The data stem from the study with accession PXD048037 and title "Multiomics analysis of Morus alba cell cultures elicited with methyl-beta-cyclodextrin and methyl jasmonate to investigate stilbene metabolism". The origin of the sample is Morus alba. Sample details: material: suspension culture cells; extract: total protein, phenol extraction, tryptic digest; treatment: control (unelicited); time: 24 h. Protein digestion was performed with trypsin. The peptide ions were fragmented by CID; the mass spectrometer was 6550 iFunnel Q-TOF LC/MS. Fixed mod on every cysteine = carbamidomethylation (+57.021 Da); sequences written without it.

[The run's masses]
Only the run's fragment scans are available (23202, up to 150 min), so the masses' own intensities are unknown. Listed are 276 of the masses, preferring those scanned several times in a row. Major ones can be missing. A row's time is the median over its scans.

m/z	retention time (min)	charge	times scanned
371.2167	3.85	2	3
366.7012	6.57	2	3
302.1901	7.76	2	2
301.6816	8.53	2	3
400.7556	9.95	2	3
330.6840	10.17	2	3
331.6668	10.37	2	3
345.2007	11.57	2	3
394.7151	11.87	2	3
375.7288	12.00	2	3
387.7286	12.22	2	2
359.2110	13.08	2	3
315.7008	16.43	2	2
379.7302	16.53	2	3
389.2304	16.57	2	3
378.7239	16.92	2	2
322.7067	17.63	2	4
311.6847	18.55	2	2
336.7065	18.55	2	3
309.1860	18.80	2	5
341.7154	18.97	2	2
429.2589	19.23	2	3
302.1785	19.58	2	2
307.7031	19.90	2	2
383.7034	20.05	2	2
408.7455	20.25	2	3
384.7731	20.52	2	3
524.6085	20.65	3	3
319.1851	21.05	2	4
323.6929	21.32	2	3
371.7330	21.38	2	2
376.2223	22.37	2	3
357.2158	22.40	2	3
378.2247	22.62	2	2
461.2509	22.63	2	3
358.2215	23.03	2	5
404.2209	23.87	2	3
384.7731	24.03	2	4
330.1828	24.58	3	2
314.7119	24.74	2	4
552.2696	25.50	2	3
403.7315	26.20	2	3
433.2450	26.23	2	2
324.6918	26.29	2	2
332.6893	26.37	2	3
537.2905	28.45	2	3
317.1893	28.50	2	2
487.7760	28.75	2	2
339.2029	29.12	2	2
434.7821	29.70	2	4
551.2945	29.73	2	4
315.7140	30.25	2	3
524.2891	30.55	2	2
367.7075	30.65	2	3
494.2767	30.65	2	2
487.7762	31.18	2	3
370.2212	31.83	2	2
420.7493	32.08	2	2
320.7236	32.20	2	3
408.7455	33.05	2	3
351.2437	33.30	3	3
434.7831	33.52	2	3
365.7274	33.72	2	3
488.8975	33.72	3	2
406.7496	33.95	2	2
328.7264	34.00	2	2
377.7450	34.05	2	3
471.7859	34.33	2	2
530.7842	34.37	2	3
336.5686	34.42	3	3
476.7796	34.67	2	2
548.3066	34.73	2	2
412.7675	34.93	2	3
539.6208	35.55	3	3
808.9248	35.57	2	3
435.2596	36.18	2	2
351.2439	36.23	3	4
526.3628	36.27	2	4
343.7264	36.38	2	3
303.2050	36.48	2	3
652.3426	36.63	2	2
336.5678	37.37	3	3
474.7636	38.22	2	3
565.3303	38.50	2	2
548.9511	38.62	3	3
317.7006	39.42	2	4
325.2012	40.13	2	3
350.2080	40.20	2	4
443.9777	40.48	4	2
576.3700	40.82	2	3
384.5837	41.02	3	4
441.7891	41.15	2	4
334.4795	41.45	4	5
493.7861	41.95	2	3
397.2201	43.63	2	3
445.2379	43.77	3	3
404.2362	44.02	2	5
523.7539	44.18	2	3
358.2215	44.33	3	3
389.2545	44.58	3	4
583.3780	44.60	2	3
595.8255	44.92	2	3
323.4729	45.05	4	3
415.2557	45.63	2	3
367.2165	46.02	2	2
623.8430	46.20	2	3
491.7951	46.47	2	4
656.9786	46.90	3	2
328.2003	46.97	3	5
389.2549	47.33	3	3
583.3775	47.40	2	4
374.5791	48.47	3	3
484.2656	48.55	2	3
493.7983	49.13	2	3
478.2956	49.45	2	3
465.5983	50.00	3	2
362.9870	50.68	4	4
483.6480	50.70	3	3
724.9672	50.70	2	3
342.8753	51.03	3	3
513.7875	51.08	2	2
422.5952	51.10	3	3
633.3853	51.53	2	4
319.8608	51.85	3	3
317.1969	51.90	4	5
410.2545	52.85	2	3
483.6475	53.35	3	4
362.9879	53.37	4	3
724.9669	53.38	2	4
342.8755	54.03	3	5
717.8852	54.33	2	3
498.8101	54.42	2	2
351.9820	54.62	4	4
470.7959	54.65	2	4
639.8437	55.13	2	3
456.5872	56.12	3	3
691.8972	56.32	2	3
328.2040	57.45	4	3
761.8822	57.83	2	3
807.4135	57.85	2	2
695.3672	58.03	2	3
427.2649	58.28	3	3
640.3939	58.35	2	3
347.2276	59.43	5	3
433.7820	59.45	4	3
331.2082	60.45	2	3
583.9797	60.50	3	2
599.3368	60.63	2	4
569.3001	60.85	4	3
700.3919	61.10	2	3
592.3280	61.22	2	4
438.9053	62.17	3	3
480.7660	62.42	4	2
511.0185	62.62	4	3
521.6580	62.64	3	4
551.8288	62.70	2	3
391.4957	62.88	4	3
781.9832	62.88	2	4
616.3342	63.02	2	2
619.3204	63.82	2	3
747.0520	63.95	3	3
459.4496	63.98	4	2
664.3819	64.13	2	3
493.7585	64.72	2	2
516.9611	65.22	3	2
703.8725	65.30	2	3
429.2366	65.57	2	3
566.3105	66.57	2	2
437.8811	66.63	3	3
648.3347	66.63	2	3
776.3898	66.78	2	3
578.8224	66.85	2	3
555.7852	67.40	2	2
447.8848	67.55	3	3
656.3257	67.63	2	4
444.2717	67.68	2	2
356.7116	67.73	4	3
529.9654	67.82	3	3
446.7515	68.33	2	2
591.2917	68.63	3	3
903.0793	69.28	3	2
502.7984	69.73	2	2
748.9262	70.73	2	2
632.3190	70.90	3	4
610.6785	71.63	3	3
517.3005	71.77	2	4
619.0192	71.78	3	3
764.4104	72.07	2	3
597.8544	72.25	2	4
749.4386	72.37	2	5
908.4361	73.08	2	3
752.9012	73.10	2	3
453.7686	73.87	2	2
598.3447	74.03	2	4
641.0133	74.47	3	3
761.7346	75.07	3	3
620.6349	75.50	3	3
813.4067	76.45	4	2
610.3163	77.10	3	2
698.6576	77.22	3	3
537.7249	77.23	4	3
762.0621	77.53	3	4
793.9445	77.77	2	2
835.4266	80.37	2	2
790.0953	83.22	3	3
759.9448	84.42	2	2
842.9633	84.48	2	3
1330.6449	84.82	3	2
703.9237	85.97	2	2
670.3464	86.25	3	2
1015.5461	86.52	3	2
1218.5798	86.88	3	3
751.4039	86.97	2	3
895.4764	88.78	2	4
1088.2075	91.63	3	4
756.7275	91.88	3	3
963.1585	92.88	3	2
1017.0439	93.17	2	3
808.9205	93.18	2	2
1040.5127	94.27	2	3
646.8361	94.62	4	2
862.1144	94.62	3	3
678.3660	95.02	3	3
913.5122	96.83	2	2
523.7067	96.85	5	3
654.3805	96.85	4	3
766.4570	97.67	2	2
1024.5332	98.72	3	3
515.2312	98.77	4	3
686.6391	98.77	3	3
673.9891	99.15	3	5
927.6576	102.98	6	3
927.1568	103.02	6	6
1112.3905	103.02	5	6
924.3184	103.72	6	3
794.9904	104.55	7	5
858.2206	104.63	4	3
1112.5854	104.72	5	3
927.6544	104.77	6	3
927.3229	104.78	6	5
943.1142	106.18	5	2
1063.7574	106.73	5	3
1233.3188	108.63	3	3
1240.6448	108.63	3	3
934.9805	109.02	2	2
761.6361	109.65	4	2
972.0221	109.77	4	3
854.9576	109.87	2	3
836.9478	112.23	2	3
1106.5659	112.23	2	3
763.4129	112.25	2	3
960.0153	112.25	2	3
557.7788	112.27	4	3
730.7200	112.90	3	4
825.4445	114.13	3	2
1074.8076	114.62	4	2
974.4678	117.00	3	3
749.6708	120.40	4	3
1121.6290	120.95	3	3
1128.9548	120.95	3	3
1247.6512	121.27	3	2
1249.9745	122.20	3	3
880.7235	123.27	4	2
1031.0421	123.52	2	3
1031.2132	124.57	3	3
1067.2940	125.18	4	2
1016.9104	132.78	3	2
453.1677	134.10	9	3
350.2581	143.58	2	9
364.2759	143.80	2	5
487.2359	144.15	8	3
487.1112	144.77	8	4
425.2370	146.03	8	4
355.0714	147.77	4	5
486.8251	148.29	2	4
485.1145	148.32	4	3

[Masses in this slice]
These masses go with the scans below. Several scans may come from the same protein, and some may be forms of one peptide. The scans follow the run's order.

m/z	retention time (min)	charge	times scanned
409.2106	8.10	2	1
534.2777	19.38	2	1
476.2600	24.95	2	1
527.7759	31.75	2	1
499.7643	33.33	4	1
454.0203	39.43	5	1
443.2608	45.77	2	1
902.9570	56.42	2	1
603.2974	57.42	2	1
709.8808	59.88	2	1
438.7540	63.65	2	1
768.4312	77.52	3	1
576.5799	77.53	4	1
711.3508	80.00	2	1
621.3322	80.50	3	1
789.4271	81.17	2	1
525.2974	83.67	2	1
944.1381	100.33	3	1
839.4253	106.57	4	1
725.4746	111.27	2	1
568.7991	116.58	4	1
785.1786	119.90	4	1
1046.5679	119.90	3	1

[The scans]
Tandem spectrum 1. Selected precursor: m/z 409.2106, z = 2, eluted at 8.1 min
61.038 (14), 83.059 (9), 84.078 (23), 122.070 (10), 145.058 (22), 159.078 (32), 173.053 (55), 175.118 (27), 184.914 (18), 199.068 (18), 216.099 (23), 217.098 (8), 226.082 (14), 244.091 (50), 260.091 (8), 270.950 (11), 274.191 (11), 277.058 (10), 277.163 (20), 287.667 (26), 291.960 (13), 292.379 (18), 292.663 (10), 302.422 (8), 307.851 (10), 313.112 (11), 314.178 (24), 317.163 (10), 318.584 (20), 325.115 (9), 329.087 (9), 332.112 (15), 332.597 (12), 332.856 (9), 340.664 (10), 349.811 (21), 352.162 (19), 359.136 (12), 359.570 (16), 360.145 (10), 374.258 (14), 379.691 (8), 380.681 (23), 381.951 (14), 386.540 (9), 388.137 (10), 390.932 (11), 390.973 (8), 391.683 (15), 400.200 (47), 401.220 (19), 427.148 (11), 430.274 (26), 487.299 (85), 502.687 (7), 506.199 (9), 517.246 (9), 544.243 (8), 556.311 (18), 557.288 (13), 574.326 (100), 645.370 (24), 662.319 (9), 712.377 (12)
First choice: DGASGGVVR
Chance of being right: 0.99
Annotation: 574.326: y6 | 487.299: y5 | 173.053: b2 | 244.091: b3 | 400.200: precursor-18^2+ | 175.118: y1 | 287.667: y6^2+ | 430.274: y4 | 645.370: y7 | 314.178: y7-18^2+ | 216.099: a3 | 145.058: a2 | 556.311: y6-18 | 226.082: b3-18 | 427.148: b6-18 | 313.112: b4-18 | 274.191: y2 | 388.137: b5 | 544.243: b7

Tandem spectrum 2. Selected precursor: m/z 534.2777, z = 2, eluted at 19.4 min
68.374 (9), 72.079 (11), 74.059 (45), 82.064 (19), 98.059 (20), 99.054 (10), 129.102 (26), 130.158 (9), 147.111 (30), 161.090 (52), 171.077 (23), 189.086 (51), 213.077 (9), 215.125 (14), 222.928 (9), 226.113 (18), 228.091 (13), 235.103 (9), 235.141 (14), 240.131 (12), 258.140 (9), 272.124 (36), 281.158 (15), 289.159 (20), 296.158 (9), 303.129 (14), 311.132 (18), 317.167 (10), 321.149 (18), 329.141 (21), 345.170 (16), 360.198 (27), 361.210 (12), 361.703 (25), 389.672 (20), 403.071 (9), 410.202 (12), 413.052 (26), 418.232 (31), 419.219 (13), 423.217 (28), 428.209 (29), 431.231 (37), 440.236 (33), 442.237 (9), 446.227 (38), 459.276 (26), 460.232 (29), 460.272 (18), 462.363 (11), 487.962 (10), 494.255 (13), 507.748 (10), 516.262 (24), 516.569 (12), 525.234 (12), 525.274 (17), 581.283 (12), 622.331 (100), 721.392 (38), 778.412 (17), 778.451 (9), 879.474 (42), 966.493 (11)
First choice: TSTGVYVANR
Chance of being right: 0.99
Annotation: 622.331: y5 | 161.090: a2 | 189.086: b2 | 74.059: a1 | 879.474: y8 | 721.392: y6 | 446.227: b5 | 431.231: y8-18^2+ | 272.124: b3-18 | 440.236: y8^2+ | 428.209: b5-18 | 360.198: y3 | 459.276: y4 | 171.077: b2-18 | 329.141: b4-18 | 289.159: y2 | 778.412: y7 | 525.274: precursor-18^2+ | 361.210: y6^2+ | 72.079: immonium V | 966.493: y9 | 442.237: y4-17

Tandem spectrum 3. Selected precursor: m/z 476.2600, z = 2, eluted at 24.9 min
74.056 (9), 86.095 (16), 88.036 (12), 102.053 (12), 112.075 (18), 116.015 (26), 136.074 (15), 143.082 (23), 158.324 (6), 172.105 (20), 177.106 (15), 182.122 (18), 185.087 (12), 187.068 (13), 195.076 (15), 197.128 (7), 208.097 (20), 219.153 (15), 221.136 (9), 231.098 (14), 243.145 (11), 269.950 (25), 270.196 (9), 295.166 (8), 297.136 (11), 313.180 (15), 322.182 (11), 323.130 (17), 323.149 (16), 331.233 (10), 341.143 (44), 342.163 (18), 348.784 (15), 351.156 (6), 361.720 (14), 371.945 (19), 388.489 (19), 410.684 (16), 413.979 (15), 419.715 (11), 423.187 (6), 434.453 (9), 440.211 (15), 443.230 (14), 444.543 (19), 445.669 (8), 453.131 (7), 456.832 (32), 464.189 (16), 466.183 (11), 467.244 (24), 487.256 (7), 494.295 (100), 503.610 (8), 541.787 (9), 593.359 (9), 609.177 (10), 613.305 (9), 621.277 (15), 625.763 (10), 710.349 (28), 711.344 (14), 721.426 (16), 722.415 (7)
First choice: ETQVYLAK
Chance of being right: 0.95
Annotation: 494.295: y4 | 341.143: b3-18 | 721.426: y6 | 86.095: immonium L/I | 136.074: immonium Y | 621.277: b5 | 440.211: b4-18 | 231.098: b2 | 331.233: y3 | 593.359: y5

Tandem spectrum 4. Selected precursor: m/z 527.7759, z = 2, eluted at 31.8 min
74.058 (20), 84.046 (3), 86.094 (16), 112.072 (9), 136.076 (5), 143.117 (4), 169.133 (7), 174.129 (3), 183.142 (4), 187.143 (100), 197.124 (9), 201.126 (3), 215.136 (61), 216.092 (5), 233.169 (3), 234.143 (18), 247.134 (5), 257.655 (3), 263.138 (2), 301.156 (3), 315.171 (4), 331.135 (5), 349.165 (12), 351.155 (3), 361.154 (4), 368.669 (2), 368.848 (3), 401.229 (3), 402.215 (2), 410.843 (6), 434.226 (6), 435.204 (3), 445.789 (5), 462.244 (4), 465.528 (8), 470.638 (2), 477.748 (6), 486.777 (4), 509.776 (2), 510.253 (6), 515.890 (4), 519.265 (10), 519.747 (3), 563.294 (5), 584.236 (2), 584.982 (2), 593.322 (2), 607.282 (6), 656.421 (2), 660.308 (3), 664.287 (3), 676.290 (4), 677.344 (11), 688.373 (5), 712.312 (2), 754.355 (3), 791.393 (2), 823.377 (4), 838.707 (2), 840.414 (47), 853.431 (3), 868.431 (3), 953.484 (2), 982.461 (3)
First choice: TLYNTLDSK
Chance of being right: 0.99
Annotation: 187.143: a2 | 215.136: b2 | 840.414: y7 | 74.058: a1 | 234.143: y2 | 86.094: immonium L/I | 349.165: y3 | 677.344: y6 | 519.265: precursor-17^2+ | 197.124: b2-18 | 136.076: immonium Y | 563.294: y5 | 688.373: b6-18 | 462.244: y4 | 823.377: y7-17 | 660.308: y6-17 | 953.484: y8

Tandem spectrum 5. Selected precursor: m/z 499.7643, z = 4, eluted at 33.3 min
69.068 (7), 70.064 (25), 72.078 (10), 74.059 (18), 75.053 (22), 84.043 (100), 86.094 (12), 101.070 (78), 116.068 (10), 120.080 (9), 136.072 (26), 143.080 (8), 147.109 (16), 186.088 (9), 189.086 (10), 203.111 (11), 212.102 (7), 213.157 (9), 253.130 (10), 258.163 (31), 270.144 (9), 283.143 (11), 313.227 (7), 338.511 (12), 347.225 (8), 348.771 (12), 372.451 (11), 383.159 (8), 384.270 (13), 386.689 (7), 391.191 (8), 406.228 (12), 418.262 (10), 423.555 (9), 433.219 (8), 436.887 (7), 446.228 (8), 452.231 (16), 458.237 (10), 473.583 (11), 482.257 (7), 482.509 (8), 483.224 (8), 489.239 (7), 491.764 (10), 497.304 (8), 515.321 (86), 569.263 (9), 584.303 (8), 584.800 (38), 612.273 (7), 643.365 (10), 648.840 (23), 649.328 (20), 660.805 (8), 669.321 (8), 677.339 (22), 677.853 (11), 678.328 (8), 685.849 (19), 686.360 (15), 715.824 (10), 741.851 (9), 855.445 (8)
First choice: YFLHQHTIQQGQPATVK
Chance of being right: 0.99
Annotation: 84.043: immonium Q-17 | 515.321: y5 | 101.070: immonium Q | 584.800: b9^2+ | 258.163: y5^2+ | 70.064: immonium P | 648.840: b10^2+ | 677.339: b11^2+ | 74.059: y1^2+ | 86.094: immonium L/I | 283.143: a2 | 643.365: y6 | 418.262: y4 | 72.078: immonium V | 270.144: int PAT | 120.080: immonium F | 584.303: b15^3+ | 347.225: y3 | 497.304: y5-18

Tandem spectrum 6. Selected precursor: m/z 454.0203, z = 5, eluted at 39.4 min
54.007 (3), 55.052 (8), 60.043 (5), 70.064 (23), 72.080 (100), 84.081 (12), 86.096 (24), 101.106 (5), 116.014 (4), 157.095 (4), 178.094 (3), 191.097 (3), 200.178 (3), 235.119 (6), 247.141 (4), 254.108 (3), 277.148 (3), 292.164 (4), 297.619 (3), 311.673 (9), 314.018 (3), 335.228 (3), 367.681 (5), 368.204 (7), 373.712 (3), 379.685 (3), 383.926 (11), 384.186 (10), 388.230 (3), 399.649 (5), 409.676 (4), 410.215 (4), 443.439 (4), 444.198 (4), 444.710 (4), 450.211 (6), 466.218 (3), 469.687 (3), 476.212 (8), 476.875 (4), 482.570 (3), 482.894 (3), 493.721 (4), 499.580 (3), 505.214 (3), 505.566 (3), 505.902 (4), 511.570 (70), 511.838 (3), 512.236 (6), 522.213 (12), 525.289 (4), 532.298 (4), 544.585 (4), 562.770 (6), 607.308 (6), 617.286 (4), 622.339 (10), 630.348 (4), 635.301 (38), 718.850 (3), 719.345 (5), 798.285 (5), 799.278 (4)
First choice: no peptide assigned

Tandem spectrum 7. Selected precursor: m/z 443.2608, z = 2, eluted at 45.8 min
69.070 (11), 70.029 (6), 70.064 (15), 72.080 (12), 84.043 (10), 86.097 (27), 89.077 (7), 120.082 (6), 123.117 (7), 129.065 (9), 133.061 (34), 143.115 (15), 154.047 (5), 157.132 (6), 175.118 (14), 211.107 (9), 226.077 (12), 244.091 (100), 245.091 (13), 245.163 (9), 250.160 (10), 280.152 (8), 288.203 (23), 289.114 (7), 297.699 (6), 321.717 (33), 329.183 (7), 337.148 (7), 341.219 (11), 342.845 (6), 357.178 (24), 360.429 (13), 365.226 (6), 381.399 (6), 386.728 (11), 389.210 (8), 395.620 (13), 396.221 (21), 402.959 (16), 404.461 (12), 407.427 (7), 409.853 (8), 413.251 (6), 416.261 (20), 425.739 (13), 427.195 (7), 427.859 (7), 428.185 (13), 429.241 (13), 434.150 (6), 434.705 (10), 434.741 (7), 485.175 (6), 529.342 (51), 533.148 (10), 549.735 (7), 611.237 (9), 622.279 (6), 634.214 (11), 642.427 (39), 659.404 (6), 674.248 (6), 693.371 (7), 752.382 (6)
First choice: DQLLQLR
Chance of being right: 0.80
Annotation: 244.091: b2 | 529.342: y4 | 642.427: y5 | 321.717: y5^2+ | 86.097: immonium L/I | 357.178: b3 | 288.203: y2 | 416.261: y3 | 175.118: y1 | 84.043: immonium Q-17 | 329.183: a3 | 434.741: precursor-17^2+

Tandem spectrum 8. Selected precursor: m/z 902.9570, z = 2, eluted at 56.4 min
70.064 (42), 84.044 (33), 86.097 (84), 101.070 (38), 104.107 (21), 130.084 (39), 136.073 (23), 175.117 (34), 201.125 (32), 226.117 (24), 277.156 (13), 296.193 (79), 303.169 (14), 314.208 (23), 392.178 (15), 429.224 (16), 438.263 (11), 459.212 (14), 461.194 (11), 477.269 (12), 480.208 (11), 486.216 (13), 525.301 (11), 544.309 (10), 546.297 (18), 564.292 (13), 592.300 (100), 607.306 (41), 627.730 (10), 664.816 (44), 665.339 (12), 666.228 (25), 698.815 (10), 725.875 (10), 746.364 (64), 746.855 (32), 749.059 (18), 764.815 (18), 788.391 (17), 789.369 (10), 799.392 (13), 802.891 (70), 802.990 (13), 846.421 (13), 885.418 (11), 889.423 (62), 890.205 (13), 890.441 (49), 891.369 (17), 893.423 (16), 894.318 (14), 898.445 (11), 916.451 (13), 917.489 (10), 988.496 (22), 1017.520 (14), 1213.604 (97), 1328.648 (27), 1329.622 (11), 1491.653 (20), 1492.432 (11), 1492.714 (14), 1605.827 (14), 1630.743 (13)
First choice: LSIYDPQVTEDQIQR
Chance of being right: 0.99
Annotation: 592.300: b5 | 1213.604: y10 | 86.097: immonium L/I | 296.193: b3-18 | 802.891: y13^2+ | 746.364: y12^2+ | 889.423: y7 | 664.816: y11^2+ | 70.064: immonium P | 607.306: y10^2+ | 101.070: immonium Q | 175.117: y1 | 84.044: immonium E-18 | 201.125: b2 | 1328.648: y11 | 226.117: int PQ | 314.208: b3 | 988.496: y8 | 788.391: y6 | 392.178: int IYD | 1017.520: b9 | 846.421: y14^2+ | 799.392: b7-18 | 486.216: int EDQI | 477.269: b4

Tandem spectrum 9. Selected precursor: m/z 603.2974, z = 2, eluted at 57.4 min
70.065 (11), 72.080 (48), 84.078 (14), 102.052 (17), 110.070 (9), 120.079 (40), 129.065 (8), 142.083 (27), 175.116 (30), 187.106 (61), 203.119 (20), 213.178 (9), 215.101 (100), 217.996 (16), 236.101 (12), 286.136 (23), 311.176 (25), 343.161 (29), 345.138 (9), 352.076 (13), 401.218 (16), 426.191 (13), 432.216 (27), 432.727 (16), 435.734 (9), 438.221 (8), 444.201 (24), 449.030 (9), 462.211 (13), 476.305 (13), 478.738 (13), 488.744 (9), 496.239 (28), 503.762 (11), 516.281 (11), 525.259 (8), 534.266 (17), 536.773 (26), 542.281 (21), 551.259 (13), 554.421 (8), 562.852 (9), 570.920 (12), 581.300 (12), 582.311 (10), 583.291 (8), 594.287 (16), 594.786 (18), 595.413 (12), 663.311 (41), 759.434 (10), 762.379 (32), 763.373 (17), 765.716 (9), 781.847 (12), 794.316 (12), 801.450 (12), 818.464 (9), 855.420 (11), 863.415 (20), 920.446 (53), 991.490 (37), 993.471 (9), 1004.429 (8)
First choice: DVAGTVEEVMR
Chance of being right: 0.99
Annotation: 215.101: b2 | 187.106: a2 | 920.446: y8 | 72.080: immonium V | 663.311: y5 | 991.490: y9 | 762.379: y6 | 175.116: y1 | 343.161: b4 | 496.239: y9^2+ | 432.216: y7^2+ | 536.773: y10-18^2+ | 444.201: b5 | 286.136: b3 | 863.415: y7 | 594.786: precursor-17^2+ | 534.266: y4 | 594.287: precursor-18^2+ | 426.191: b5-18 | 129.065: int AG | 525.259: b6-18

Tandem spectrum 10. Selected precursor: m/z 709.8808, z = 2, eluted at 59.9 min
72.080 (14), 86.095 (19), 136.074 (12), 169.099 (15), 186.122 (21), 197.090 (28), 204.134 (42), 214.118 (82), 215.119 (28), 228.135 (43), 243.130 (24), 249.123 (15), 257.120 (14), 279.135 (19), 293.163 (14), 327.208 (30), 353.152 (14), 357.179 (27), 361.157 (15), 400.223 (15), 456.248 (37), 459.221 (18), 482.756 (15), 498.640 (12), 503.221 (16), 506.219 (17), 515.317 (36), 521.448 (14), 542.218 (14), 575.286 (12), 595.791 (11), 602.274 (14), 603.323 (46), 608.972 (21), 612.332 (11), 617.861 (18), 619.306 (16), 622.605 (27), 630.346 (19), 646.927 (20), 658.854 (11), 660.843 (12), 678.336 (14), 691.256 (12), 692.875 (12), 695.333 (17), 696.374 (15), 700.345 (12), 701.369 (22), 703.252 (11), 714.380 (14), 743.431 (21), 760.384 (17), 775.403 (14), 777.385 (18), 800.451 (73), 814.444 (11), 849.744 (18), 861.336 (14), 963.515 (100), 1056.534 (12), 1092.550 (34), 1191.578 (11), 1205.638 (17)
First choice: VNLEYGLDPTIGK
Chance of being right: 0.99
Annotation: 963.515: y9 | 214.118: b2 | 800.451: y8 | 603.323: y11^2+ | 228.135: int NL | 204.134: y2 | 456.248: b4 | 515.317: y5 | 1092.550: y10 | 197.090: b2-17 | 357.179: int NLE | 701.369: precursor-17^2+ | 186.122: a2 | 743.431: y7 | 86.095: immonium L/I | 630.346: y6 | 1205.638: y11 | 619.306: b5 | 72.080: immonium V | 602.274: b5-17 | 136.074: immonium Y | 612.332: y6-18

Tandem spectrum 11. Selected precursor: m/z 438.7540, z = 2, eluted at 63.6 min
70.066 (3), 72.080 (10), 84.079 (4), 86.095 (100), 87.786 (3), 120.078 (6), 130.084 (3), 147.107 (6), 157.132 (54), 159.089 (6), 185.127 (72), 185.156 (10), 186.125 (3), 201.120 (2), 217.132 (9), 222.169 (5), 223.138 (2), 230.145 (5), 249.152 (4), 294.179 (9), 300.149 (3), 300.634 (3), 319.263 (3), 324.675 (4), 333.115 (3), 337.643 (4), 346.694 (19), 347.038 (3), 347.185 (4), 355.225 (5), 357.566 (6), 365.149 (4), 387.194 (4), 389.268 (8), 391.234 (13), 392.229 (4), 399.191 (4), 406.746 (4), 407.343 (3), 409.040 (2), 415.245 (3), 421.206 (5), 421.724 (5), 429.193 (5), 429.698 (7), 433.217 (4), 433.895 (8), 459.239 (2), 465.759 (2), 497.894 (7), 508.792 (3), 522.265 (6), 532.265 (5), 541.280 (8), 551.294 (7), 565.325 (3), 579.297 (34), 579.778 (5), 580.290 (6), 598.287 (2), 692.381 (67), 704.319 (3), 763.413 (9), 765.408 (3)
First choice: LAIGMPFK
Chance of being right: 0.99
Annotation: 86.095: immonium L/I | 185.127: b2 | 692.381: y6 | 157.132: a2 | 579.297: y5 | 346.694: y6^2+ | 391.234: y3 | 763.413: y7 | 294.179: y2 | 120.078: immonium F | 522.265: y4 | 565.325: b6-18 | 70.066: immonium P | 130.084: y1-17

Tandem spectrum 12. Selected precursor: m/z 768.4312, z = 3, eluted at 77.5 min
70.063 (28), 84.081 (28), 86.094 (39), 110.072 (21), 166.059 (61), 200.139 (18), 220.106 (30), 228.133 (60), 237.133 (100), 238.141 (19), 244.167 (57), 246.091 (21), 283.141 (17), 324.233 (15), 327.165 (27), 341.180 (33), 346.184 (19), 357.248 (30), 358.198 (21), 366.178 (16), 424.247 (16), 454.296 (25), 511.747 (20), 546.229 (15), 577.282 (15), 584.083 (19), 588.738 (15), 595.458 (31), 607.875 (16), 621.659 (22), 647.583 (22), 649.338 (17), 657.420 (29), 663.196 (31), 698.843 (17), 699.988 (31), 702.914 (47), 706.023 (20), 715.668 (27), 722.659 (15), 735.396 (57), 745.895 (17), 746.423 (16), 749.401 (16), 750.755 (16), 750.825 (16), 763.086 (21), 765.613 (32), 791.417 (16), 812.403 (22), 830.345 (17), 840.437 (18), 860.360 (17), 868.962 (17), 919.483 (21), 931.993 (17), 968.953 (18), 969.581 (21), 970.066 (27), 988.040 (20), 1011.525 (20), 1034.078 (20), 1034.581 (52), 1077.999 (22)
First choice: VHELNANPDVHGILVQLPLPK
Chance of being right: 0.90
Annotation: 237.133: b2 | 244.167: y2 | 86.094: immonium L/I | 357.248: y3 | 657.420: y12^2+ | 84.081: immonium K-17 | 70.063: immonium P | 454.296: y4 | 110.072: immonium H | 969.581: y18^2+ | 1034.078: y19^2+ | 868.962: b16^2+ | 698.843: b13^2+ | 366.178: b3 | 607.875: y11^2+

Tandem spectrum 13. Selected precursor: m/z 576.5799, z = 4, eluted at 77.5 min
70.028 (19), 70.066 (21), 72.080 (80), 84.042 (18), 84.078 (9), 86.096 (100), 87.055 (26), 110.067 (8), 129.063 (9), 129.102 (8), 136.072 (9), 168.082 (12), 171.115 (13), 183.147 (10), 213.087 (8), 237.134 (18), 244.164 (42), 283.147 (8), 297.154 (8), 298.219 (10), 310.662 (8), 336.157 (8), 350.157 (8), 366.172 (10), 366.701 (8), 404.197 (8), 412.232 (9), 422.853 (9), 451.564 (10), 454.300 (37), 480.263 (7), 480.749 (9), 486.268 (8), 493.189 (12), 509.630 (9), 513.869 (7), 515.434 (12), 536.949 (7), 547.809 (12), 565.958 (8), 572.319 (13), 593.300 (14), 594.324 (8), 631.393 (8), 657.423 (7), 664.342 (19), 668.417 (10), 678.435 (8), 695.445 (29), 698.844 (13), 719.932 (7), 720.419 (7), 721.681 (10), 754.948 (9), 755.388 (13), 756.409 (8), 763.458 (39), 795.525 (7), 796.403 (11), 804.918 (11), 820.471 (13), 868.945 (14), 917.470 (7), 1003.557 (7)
The same neutral mass as scan 12, at another charge and at about the same time. Shared peaks include that scan's b2, b3, b13^2+, b16^2+, y2, y4 and y12^2+.
First choice: VHELNANPDVHGILVQLPLPK
Chance of being right: 0.99
Annotation: 86.096: immonium L/I | 72.080: immonium V | 244.164: y2 | 763.458: y14^2+ | 454.300: y4 | 695.445: y6 | 87.055: immonium N | 70.066: immonium P | 664.342: b6 | 237.134: b2 | 868.945: b16^2+ | 593.300: b5 | 820.471: y15^2+ | 755.388: b14^2+ | 698.844: b13^2+ | 572.319: precursor-17^4+ | 804.918: b15^2+ | 796.403: b15-17^2+ | 366.172: b3 | 754.948: y14-17^2+ | 213.087: int PD | 297.154: b5^2+ | 110.067: b2-18^2+ | 129.102: y1-18 | 657.423: y12^2+ | 536.949: b15^3+

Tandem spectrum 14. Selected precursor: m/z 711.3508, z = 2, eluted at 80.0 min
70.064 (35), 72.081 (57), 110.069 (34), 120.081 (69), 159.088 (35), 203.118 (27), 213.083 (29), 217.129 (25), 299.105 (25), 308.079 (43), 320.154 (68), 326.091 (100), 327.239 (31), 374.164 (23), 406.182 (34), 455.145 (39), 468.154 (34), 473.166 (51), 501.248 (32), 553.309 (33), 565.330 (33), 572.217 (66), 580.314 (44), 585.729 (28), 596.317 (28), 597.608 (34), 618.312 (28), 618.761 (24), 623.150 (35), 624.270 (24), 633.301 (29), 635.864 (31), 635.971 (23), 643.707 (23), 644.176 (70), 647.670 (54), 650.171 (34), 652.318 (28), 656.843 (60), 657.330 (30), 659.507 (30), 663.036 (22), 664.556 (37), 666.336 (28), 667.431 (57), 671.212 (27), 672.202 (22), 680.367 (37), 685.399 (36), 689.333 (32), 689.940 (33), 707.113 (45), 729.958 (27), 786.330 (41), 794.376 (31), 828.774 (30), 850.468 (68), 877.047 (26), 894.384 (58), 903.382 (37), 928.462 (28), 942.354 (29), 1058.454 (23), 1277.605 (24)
First choice: [Formyl]-CHFVGIDIFTGK
Chance of being right: 0.30
Annotation: 326.091: b2 | 120.081: immonium F | 850.468: y8 | 72.081: immonium V | 473.166: b3 | 308.079: b2-18 | 455.145: b3-18 | 680.367: y6 | 110.069: immonium H | 565.330: y5

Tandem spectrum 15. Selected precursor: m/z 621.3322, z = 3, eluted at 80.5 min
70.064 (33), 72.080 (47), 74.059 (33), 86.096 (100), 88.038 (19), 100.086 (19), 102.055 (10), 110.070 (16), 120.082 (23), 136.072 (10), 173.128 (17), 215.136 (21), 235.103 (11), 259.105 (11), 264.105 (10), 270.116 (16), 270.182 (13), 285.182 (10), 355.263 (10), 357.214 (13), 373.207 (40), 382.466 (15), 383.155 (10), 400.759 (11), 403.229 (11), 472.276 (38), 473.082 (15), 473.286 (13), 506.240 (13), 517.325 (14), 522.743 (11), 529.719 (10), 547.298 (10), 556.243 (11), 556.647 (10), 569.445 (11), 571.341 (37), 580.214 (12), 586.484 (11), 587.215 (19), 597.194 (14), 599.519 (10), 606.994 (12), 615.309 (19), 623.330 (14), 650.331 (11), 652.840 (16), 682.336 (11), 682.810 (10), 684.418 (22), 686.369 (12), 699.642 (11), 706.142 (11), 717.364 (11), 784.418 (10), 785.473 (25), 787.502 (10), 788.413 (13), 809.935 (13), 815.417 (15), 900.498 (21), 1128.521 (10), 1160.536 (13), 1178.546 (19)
First choice: LGVLSSEEFDTLVVPEK
Chance of being right: 0.99
Annotation: 86.096: immonium L/I | 72.080: immonium V | 373.207: y3 | 472.276: y4 | 571.341: y5 | 70.064: immonium P | 74.059: y1^2+ | 785.473: y7 | 120.082: immonium F | 684.418: y6 | 900.498: y8 | 215.136: int TL | 88.038: immonium D | 1178.546: b11 | 815.417: b8 | 270.182: b3 | 357.214: int GVLS | 1160.536: b11-18 | 686.369: b7 | 102.055: immonium E

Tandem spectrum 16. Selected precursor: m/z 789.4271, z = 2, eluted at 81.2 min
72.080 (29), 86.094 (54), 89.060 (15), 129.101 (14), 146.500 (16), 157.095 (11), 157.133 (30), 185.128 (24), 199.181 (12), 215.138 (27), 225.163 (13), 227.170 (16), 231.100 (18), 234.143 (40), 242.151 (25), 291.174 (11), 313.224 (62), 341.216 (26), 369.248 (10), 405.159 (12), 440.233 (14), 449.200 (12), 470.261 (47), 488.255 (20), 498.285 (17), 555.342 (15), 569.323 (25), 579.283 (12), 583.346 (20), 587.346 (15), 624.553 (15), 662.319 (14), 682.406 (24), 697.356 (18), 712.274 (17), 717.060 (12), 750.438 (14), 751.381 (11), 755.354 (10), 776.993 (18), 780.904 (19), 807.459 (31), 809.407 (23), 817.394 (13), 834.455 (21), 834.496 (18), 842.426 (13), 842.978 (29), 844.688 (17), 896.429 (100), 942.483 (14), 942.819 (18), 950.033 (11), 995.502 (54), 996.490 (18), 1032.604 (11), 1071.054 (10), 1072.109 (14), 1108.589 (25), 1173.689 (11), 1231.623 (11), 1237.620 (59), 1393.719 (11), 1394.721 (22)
First choice: AIGVELVSFDEALSK
Chance of being right: 0.99
Annotation: 896.429: y8 | 313.224: a4 | 1237.620: y11 | 86.094: immonium L/I | 995.502: y9 | 470.261: b5 | 234.143: y2 | 157.133: a2 | 72.080: immonium V | 341.216: b4 | 1108.589: y10 | 242.151: b3 | 185.128: b2 | 682.406: b7 | 809.407: y7 | 583.346: b6 | 780.904: precursor-17^2+ | 697.356: y13^2+ | 129.101: y1-18 | 449.200: int VSFD | 1231.623: b12 | 1393.719: y13

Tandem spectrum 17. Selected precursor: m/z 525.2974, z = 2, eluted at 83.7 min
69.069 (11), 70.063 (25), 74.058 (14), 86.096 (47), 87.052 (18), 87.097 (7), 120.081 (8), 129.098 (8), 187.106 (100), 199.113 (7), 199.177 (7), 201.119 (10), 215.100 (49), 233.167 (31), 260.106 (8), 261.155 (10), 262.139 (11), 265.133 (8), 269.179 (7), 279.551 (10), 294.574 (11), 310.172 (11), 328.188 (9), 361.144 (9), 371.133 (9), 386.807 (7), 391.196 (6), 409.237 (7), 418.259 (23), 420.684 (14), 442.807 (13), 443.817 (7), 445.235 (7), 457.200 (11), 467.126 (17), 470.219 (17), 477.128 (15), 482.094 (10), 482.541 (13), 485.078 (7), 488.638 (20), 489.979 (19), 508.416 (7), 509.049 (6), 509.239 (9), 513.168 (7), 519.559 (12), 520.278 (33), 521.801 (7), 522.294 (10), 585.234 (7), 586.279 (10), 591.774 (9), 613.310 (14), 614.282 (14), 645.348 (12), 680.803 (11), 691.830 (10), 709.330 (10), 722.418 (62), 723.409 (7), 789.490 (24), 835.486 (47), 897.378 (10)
First choice: DVISLIFDK
Chance of being right: 0.90
Annotation: 187.106: a2 | 722.418: y6 | 215.100: b2 | 835.486: y7 | 86.096: immonium L/I | 262.139: y2 | 310.172: b3-18 | 522.294: y4 | 328.188: b3 | 120.081: immonium F | 409.237: y7-18^2+ | 391.196: y3-18

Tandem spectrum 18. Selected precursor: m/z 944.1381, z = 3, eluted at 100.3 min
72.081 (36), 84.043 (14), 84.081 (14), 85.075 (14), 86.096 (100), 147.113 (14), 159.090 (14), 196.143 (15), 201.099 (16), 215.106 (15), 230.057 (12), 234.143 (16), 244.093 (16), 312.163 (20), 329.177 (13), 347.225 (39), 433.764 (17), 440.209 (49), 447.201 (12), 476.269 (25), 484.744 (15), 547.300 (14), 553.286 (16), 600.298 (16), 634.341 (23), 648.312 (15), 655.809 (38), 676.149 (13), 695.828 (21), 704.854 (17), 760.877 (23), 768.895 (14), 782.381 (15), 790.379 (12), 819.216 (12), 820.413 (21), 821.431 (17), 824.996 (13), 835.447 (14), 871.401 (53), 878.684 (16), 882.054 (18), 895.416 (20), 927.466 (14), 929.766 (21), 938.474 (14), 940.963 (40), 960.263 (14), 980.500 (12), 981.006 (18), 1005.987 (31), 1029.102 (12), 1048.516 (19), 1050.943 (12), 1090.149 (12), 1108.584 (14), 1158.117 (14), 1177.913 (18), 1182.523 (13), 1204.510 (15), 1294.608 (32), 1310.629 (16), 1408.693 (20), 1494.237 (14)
First choice: DVYAHWVPVDQIICSNLWSAELSK
Chance of being right: 0.99
Annotation: 86.096: immonium L/I | 871.401: b7 | 440.209: int PVDQ | 347.225: y3 | 655.809: b11^2+ | 72.081: immonium V | 1294.608: y11 | 1005.987: b17^2+ | 476.269: y4 | 634.341: y6 | 695.828: y12-17^2+ | 820.413: y7 | 981.006: y17^2+ isotope | 1310.629: b11 | 234.143: y2 | 244.093: int DQ | 484.744: b8^2+ | 215.106: b2 | 84.043: immonium E-18 | 159.090: immonium W | 768.895: b13^2+ | 147.113: y1 | 84.081: immonium K-17 | 938.474: precursor-17^3+ | 547.300: y5 | 980.500: y17^2+

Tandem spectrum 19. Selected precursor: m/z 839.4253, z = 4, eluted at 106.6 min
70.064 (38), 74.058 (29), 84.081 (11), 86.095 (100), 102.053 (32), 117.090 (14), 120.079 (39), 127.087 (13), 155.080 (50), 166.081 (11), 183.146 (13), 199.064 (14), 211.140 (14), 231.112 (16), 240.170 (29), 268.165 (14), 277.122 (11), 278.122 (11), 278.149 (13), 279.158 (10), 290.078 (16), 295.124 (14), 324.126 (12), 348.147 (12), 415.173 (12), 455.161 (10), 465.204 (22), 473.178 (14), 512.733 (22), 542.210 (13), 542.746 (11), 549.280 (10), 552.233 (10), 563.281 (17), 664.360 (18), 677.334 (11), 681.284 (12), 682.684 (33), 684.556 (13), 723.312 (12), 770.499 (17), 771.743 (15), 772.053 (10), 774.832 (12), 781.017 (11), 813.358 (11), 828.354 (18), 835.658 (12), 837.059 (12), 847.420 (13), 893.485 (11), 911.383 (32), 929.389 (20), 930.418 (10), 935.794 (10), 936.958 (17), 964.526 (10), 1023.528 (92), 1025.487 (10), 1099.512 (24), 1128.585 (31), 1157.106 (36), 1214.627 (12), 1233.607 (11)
First choice: DHAEVEFTIGPIPVDDDIGKEIATQITTAMK
Chance of being right: 0.90
Annotation: 86.095: immonium L/I | 1023.528: y19^2+ | 155.080: int GP | 120.079: immonium F | 70.064: immonium P | 1157.106: y22^2+ | 682.684: y19^3+ | 911.383: b8-18 | 1128.585: y21^2+ | 1099.512: b10 | 465.204: b8^2+ | 512.733: b9-18^2+ | 929.389: b8 | 664.360: y6 | 828.354: b7 | 771.743: y22^3+ | 268.165: int IGP | 278.149: y2 | 542.210: int PVDDD | 127.087: int GP-28 | 681.284: b6 | 324.126: b3 | 84.081: immonium K-17 | 893.485: y8 | 552.233: b5 | 964.526: y9

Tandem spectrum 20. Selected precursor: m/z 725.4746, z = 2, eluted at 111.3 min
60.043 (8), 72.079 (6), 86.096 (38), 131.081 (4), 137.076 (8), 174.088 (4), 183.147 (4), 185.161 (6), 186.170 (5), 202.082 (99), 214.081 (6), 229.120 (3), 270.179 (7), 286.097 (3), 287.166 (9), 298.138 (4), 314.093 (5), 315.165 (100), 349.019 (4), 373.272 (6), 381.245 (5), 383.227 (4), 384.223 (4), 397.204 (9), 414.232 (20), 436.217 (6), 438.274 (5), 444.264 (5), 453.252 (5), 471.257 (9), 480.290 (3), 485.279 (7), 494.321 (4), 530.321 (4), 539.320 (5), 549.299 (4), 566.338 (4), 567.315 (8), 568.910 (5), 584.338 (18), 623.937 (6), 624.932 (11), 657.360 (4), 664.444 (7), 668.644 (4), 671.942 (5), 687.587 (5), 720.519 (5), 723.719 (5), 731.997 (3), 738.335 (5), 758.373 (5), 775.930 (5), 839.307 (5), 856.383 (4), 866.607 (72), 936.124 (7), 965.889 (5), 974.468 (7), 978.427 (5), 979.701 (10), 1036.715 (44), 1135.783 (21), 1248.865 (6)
First choice: SNIVGLPVALLLLK
Chance of being right: 0.90
Annotation: 315.165: b3 | 202.082: b2 | 866.607: y8 | 1036.715: y10 | 86.096: immonium L/I | 1135.783: y11 | 414.232: b4 | 584.338: b6 | 624.932: y12^2+ | 979.701: y9 | 397.204: b4-17 | 471.257: b5 | 287.166: a3 | 60.043: a1 | 567.315: b6-17 | 270.179: int IVG | 72.079: immonium V | 1248.865: y12 | 453.252: b5-18 | 384.223: int NIVG | 566.338: b6-18 | 174.088: a2 | 298.138: b3-17

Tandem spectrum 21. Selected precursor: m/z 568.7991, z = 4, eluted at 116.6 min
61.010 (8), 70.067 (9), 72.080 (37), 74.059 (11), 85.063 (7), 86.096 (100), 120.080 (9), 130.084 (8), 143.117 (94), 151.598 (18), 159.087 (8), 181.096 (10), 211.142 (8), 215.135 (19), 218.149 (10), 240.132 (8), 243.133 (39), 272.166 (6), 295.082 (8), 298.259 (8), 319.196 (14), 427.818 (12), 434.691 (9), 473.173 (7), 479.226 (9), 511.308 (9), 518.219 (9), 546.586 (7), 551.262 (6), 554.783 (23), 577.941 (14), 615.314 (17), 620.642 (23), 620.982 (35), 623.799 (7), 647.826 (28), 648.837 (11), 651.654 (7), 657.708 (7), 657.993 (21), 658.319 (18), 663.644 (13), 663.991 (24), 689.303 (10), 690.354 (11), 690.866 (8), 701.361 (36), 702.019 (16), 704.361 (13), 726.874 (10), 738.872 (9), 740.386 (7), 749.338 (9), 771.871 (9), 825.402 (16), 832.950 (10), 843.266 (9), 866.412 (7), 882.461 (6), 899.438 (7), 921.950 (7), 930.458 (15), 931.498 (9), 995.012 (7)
First choice: no reliable match

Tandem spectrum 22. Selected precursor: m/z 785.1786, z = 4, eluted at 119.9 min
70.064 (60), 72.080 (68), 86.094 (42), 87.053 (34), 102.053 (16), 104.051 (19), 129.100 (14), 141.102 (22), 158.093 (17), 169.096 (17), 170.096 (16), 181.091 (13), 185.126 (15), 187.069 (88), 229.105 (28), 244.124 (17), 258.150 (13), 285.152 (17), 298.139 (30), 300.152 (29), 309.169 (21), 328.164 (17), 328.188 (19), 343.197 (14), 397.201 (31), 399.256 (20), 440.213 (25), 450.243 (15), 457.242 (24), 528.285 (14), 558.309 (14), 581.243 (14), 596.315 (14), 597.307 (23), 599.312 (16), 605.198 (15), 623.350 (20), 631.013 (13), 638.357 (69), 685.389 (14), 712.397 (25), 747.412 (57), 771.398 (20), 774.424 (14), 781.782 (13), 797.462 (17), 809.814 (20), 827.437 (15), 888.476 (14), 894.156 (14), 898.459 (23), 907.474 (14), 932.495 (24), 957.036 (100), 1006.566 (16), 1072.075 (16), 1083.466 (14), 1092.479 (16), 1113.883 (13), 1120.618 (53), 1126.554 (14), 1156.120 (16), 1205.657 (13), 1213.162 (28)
First choice: GELAATAVNAPMVPAEVLTELKPFVELAEK
Chance of being right: 0.90
Annotation: 957.036: y17^2+ | 187.069: b2 | 638.357: y17^3+ | 72.080: immonium V | 70.064: immonium P | 747.412: y20^3+ | 1120.618: y20^2+ | 86.094: immonium L/I | 298.139: int PAE | 300.152: b3 | 1213.162: y22^2+ | 932.495: y8 | 898.459: b10 | 141.102: int AP-28 | 104.051: immonium M | 285.152: int AVN | 169.096: int AP | 1156.120: y21^2+ | 1072.075: y19^2+ | 1006.566: y18^2+ | 827.437: b9 | 185.126: int LA | 343.197: int ATAV | 1126.554: b12 | 596.315: b7-18 | 129.100: y1-18

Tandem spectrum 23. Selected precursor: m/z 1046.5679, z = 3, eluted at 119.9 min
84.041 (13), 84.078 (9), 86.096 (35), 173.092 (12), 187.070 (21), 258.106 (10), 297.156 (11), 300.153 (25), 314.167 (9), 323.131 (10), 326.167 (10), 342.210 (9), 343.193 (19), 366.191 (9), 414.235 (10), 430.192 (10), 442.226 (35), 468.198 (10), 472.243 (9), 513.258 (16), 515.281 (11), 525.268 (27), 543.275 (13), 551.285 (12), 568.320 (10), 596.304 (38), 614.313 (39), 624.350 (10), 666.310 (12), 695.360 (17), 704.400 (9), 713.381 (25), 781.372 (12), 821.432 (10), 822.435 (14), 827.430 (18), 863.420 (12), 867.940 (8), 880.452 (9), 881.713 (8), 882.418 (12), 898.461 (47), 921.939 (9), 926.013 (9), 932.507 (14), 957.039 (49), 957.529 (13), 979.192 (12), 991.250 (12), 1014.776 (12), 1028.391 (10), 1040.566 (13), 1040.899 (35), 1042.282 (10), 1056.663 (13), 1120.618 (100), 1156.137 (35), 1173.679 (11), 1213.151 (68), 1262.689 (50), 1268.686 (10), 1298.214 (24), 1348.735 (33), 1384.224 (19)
The same neutral mass as scan 22, at another charge and at about the same time. Recurring here: scan 22's b3, b9, b10, y8, y17^2+, y20^2+, y21^2+ and y22^2+.
First choice: GELAATAVNAPMVPAEVLTELKPFVELAEK
Chance of being right: 0.90
Annotation: 1120.618: y20^2+ | 1213.151: y22^2+ | 1262.689: y23^2+ | 957.039: y17^2+ | 898.461: b10 | 614.313: b7 | 596.304: b7-18 | 1040.899: precursor-17^3+ | 442.226: b5 | 86.096: immonium L/I | 1156.137: y21^2+ | 1348.735: y25^2+ | 525.268: b6-18 | 713.381: b8 | 300.153: b3 | 1298.214: y24^2+ | 187.070: b2 | 1384.224: y26^2+ | 827.430: b9 | 695.360: b8-18 | 932.507: y8 | 1040.566: precursor-18^3+ | 543.275: b6 | 173.092: int AT | 515.281: a6 | 1173.679: y10 | 414.235: a5 | 880.452: b10-18

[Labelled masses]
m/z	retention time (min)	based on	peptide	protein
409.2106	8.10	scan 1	DGASGGVVR	Proteasome subunit beta (W9S9W3)
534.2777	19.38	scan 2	TSTGVYVANR	Proteasome subunit beta (W9S9W3)
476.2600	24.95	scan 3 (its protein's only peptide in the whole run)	ETQVYLAK	14-3-3-like protein GF14 iota (W9S288) (rests on one peptide)
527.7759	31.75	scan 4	TLYNTLDSK	fumarate hydratase (W9RTY2)
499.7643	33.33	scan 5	YFLHQHTIQQGQPATVK	Proteasome subunit beta (W9S9W3)
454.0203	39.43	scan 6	unknown	-
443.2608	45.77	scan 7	DQLLQLR (uncertain)	Eukaryotic initiation factor iso-4F subunit p82-34 (W9QV55), if the peptide is right
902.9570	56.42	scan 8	LSIYDPQVTEDQIQR	UDP-glucose 6-dehydrogenase (W9R4P1)
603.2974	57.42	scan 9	DVAGTVEEVMR	HDS
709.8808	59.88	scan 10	VNLEYGLDPTIGK	fumarate hydratase (W9RTY2)
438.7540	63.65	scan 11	LAIGMPFK	HDS
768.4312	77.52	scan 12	VHELNANPDVHGILVQLPLPK	Bifunctional protein FolD (W9R8B6)
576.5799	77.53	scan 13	VHELNANPDVHGILVQLPLPK	Bifunctional protein FolD (W9R8B6)
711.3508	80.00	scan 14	[Formyl]-CHFVGIDIFTGK (only a guess)	Eukaryotic translation initiation factor 5A (W9S2P4), if the peptide is right
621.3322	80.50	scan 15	LGVLSSEEFDTLVVPEK	fumarate hydratase (W9RTY2)
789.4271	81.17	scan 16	AIGVELVSFDEALSK	D-3-phosphoglycerate dehydrogenase (W9RY65)
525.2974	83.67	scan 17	DVISLIFDK	Eukaryotic initiation factor iso-4F subunit p82-34 (W9QV55)
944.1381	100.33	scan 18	DVYAHWVPVDQIICSNLWSAELSK	a variant or close relative of UDP-glucose 6-dehydrogenase (W9R4P1)
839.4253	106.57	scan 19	DHAEVEFTIGPIPVDDDIGKEIATQITTAMK	alpha-mannosidase (W9R0T3)
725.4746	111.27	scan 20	SNIVGLPVALLLLK	Bifunctional protein FolD (W9R8B6)
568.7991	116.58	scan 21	unknown	-
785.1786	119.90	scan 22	GELAATAVNAPMVPAEVLTELKPFVELAEK	D-3-phosphoglycerate dehydrogenase (W9RY65)
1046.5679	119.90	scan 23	GELAATAVNAPMVPAEVLTELKPFVELAEK	D-3-phosphoglycerate dehydrogenase (W9RY65)

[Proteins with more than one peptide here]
- Scans 1, 2 and 5: 3 peptides of Proteasome subunit beta (L484_019878, W9S9W3, Morus notabilis). These scans cover residues 36-45, 77-93 and 190-198 of its 245 residues.
- Scans 4, 10 and 15: 3 peptides of fumarate hydratase (L484_007482, W9RTY2, Morus notabilis). These scans cover residues 90-102, 196-204 and 472-488 of its 494 residues.
- Scans 8 and 18: 2 peptides of UDP-glucose 6-dehydrogenase (L484_021004, W9R4P1, Morus notabilis) or of its close relatives.
- Scans 9 and 11: 2 peptides of 4-hydroxy-3-methylbut-2-en-1-yl diphosphate synthase (ferredoxin), chloroplastic (HDS, A0A1D8KVW1, Morus alba). These scans cover residues 115-125 and 437-444 of its 740 residues.
- Scans 12, 13 and 20: 2 peptides of Bifunctional protein FolD (L484_009083, W9R8B6, Morus notabilis). These scans cover residues 91-111 and 141-154 of its 264 residues.
- Scans 16, 22 and 23: 2 peptides of D-3-phosphoglycerate dehydrogenase (L484_027470, W9RY65, Morus notabilis). These scans cover residues 57-71 and 182-211 of its 420 residues.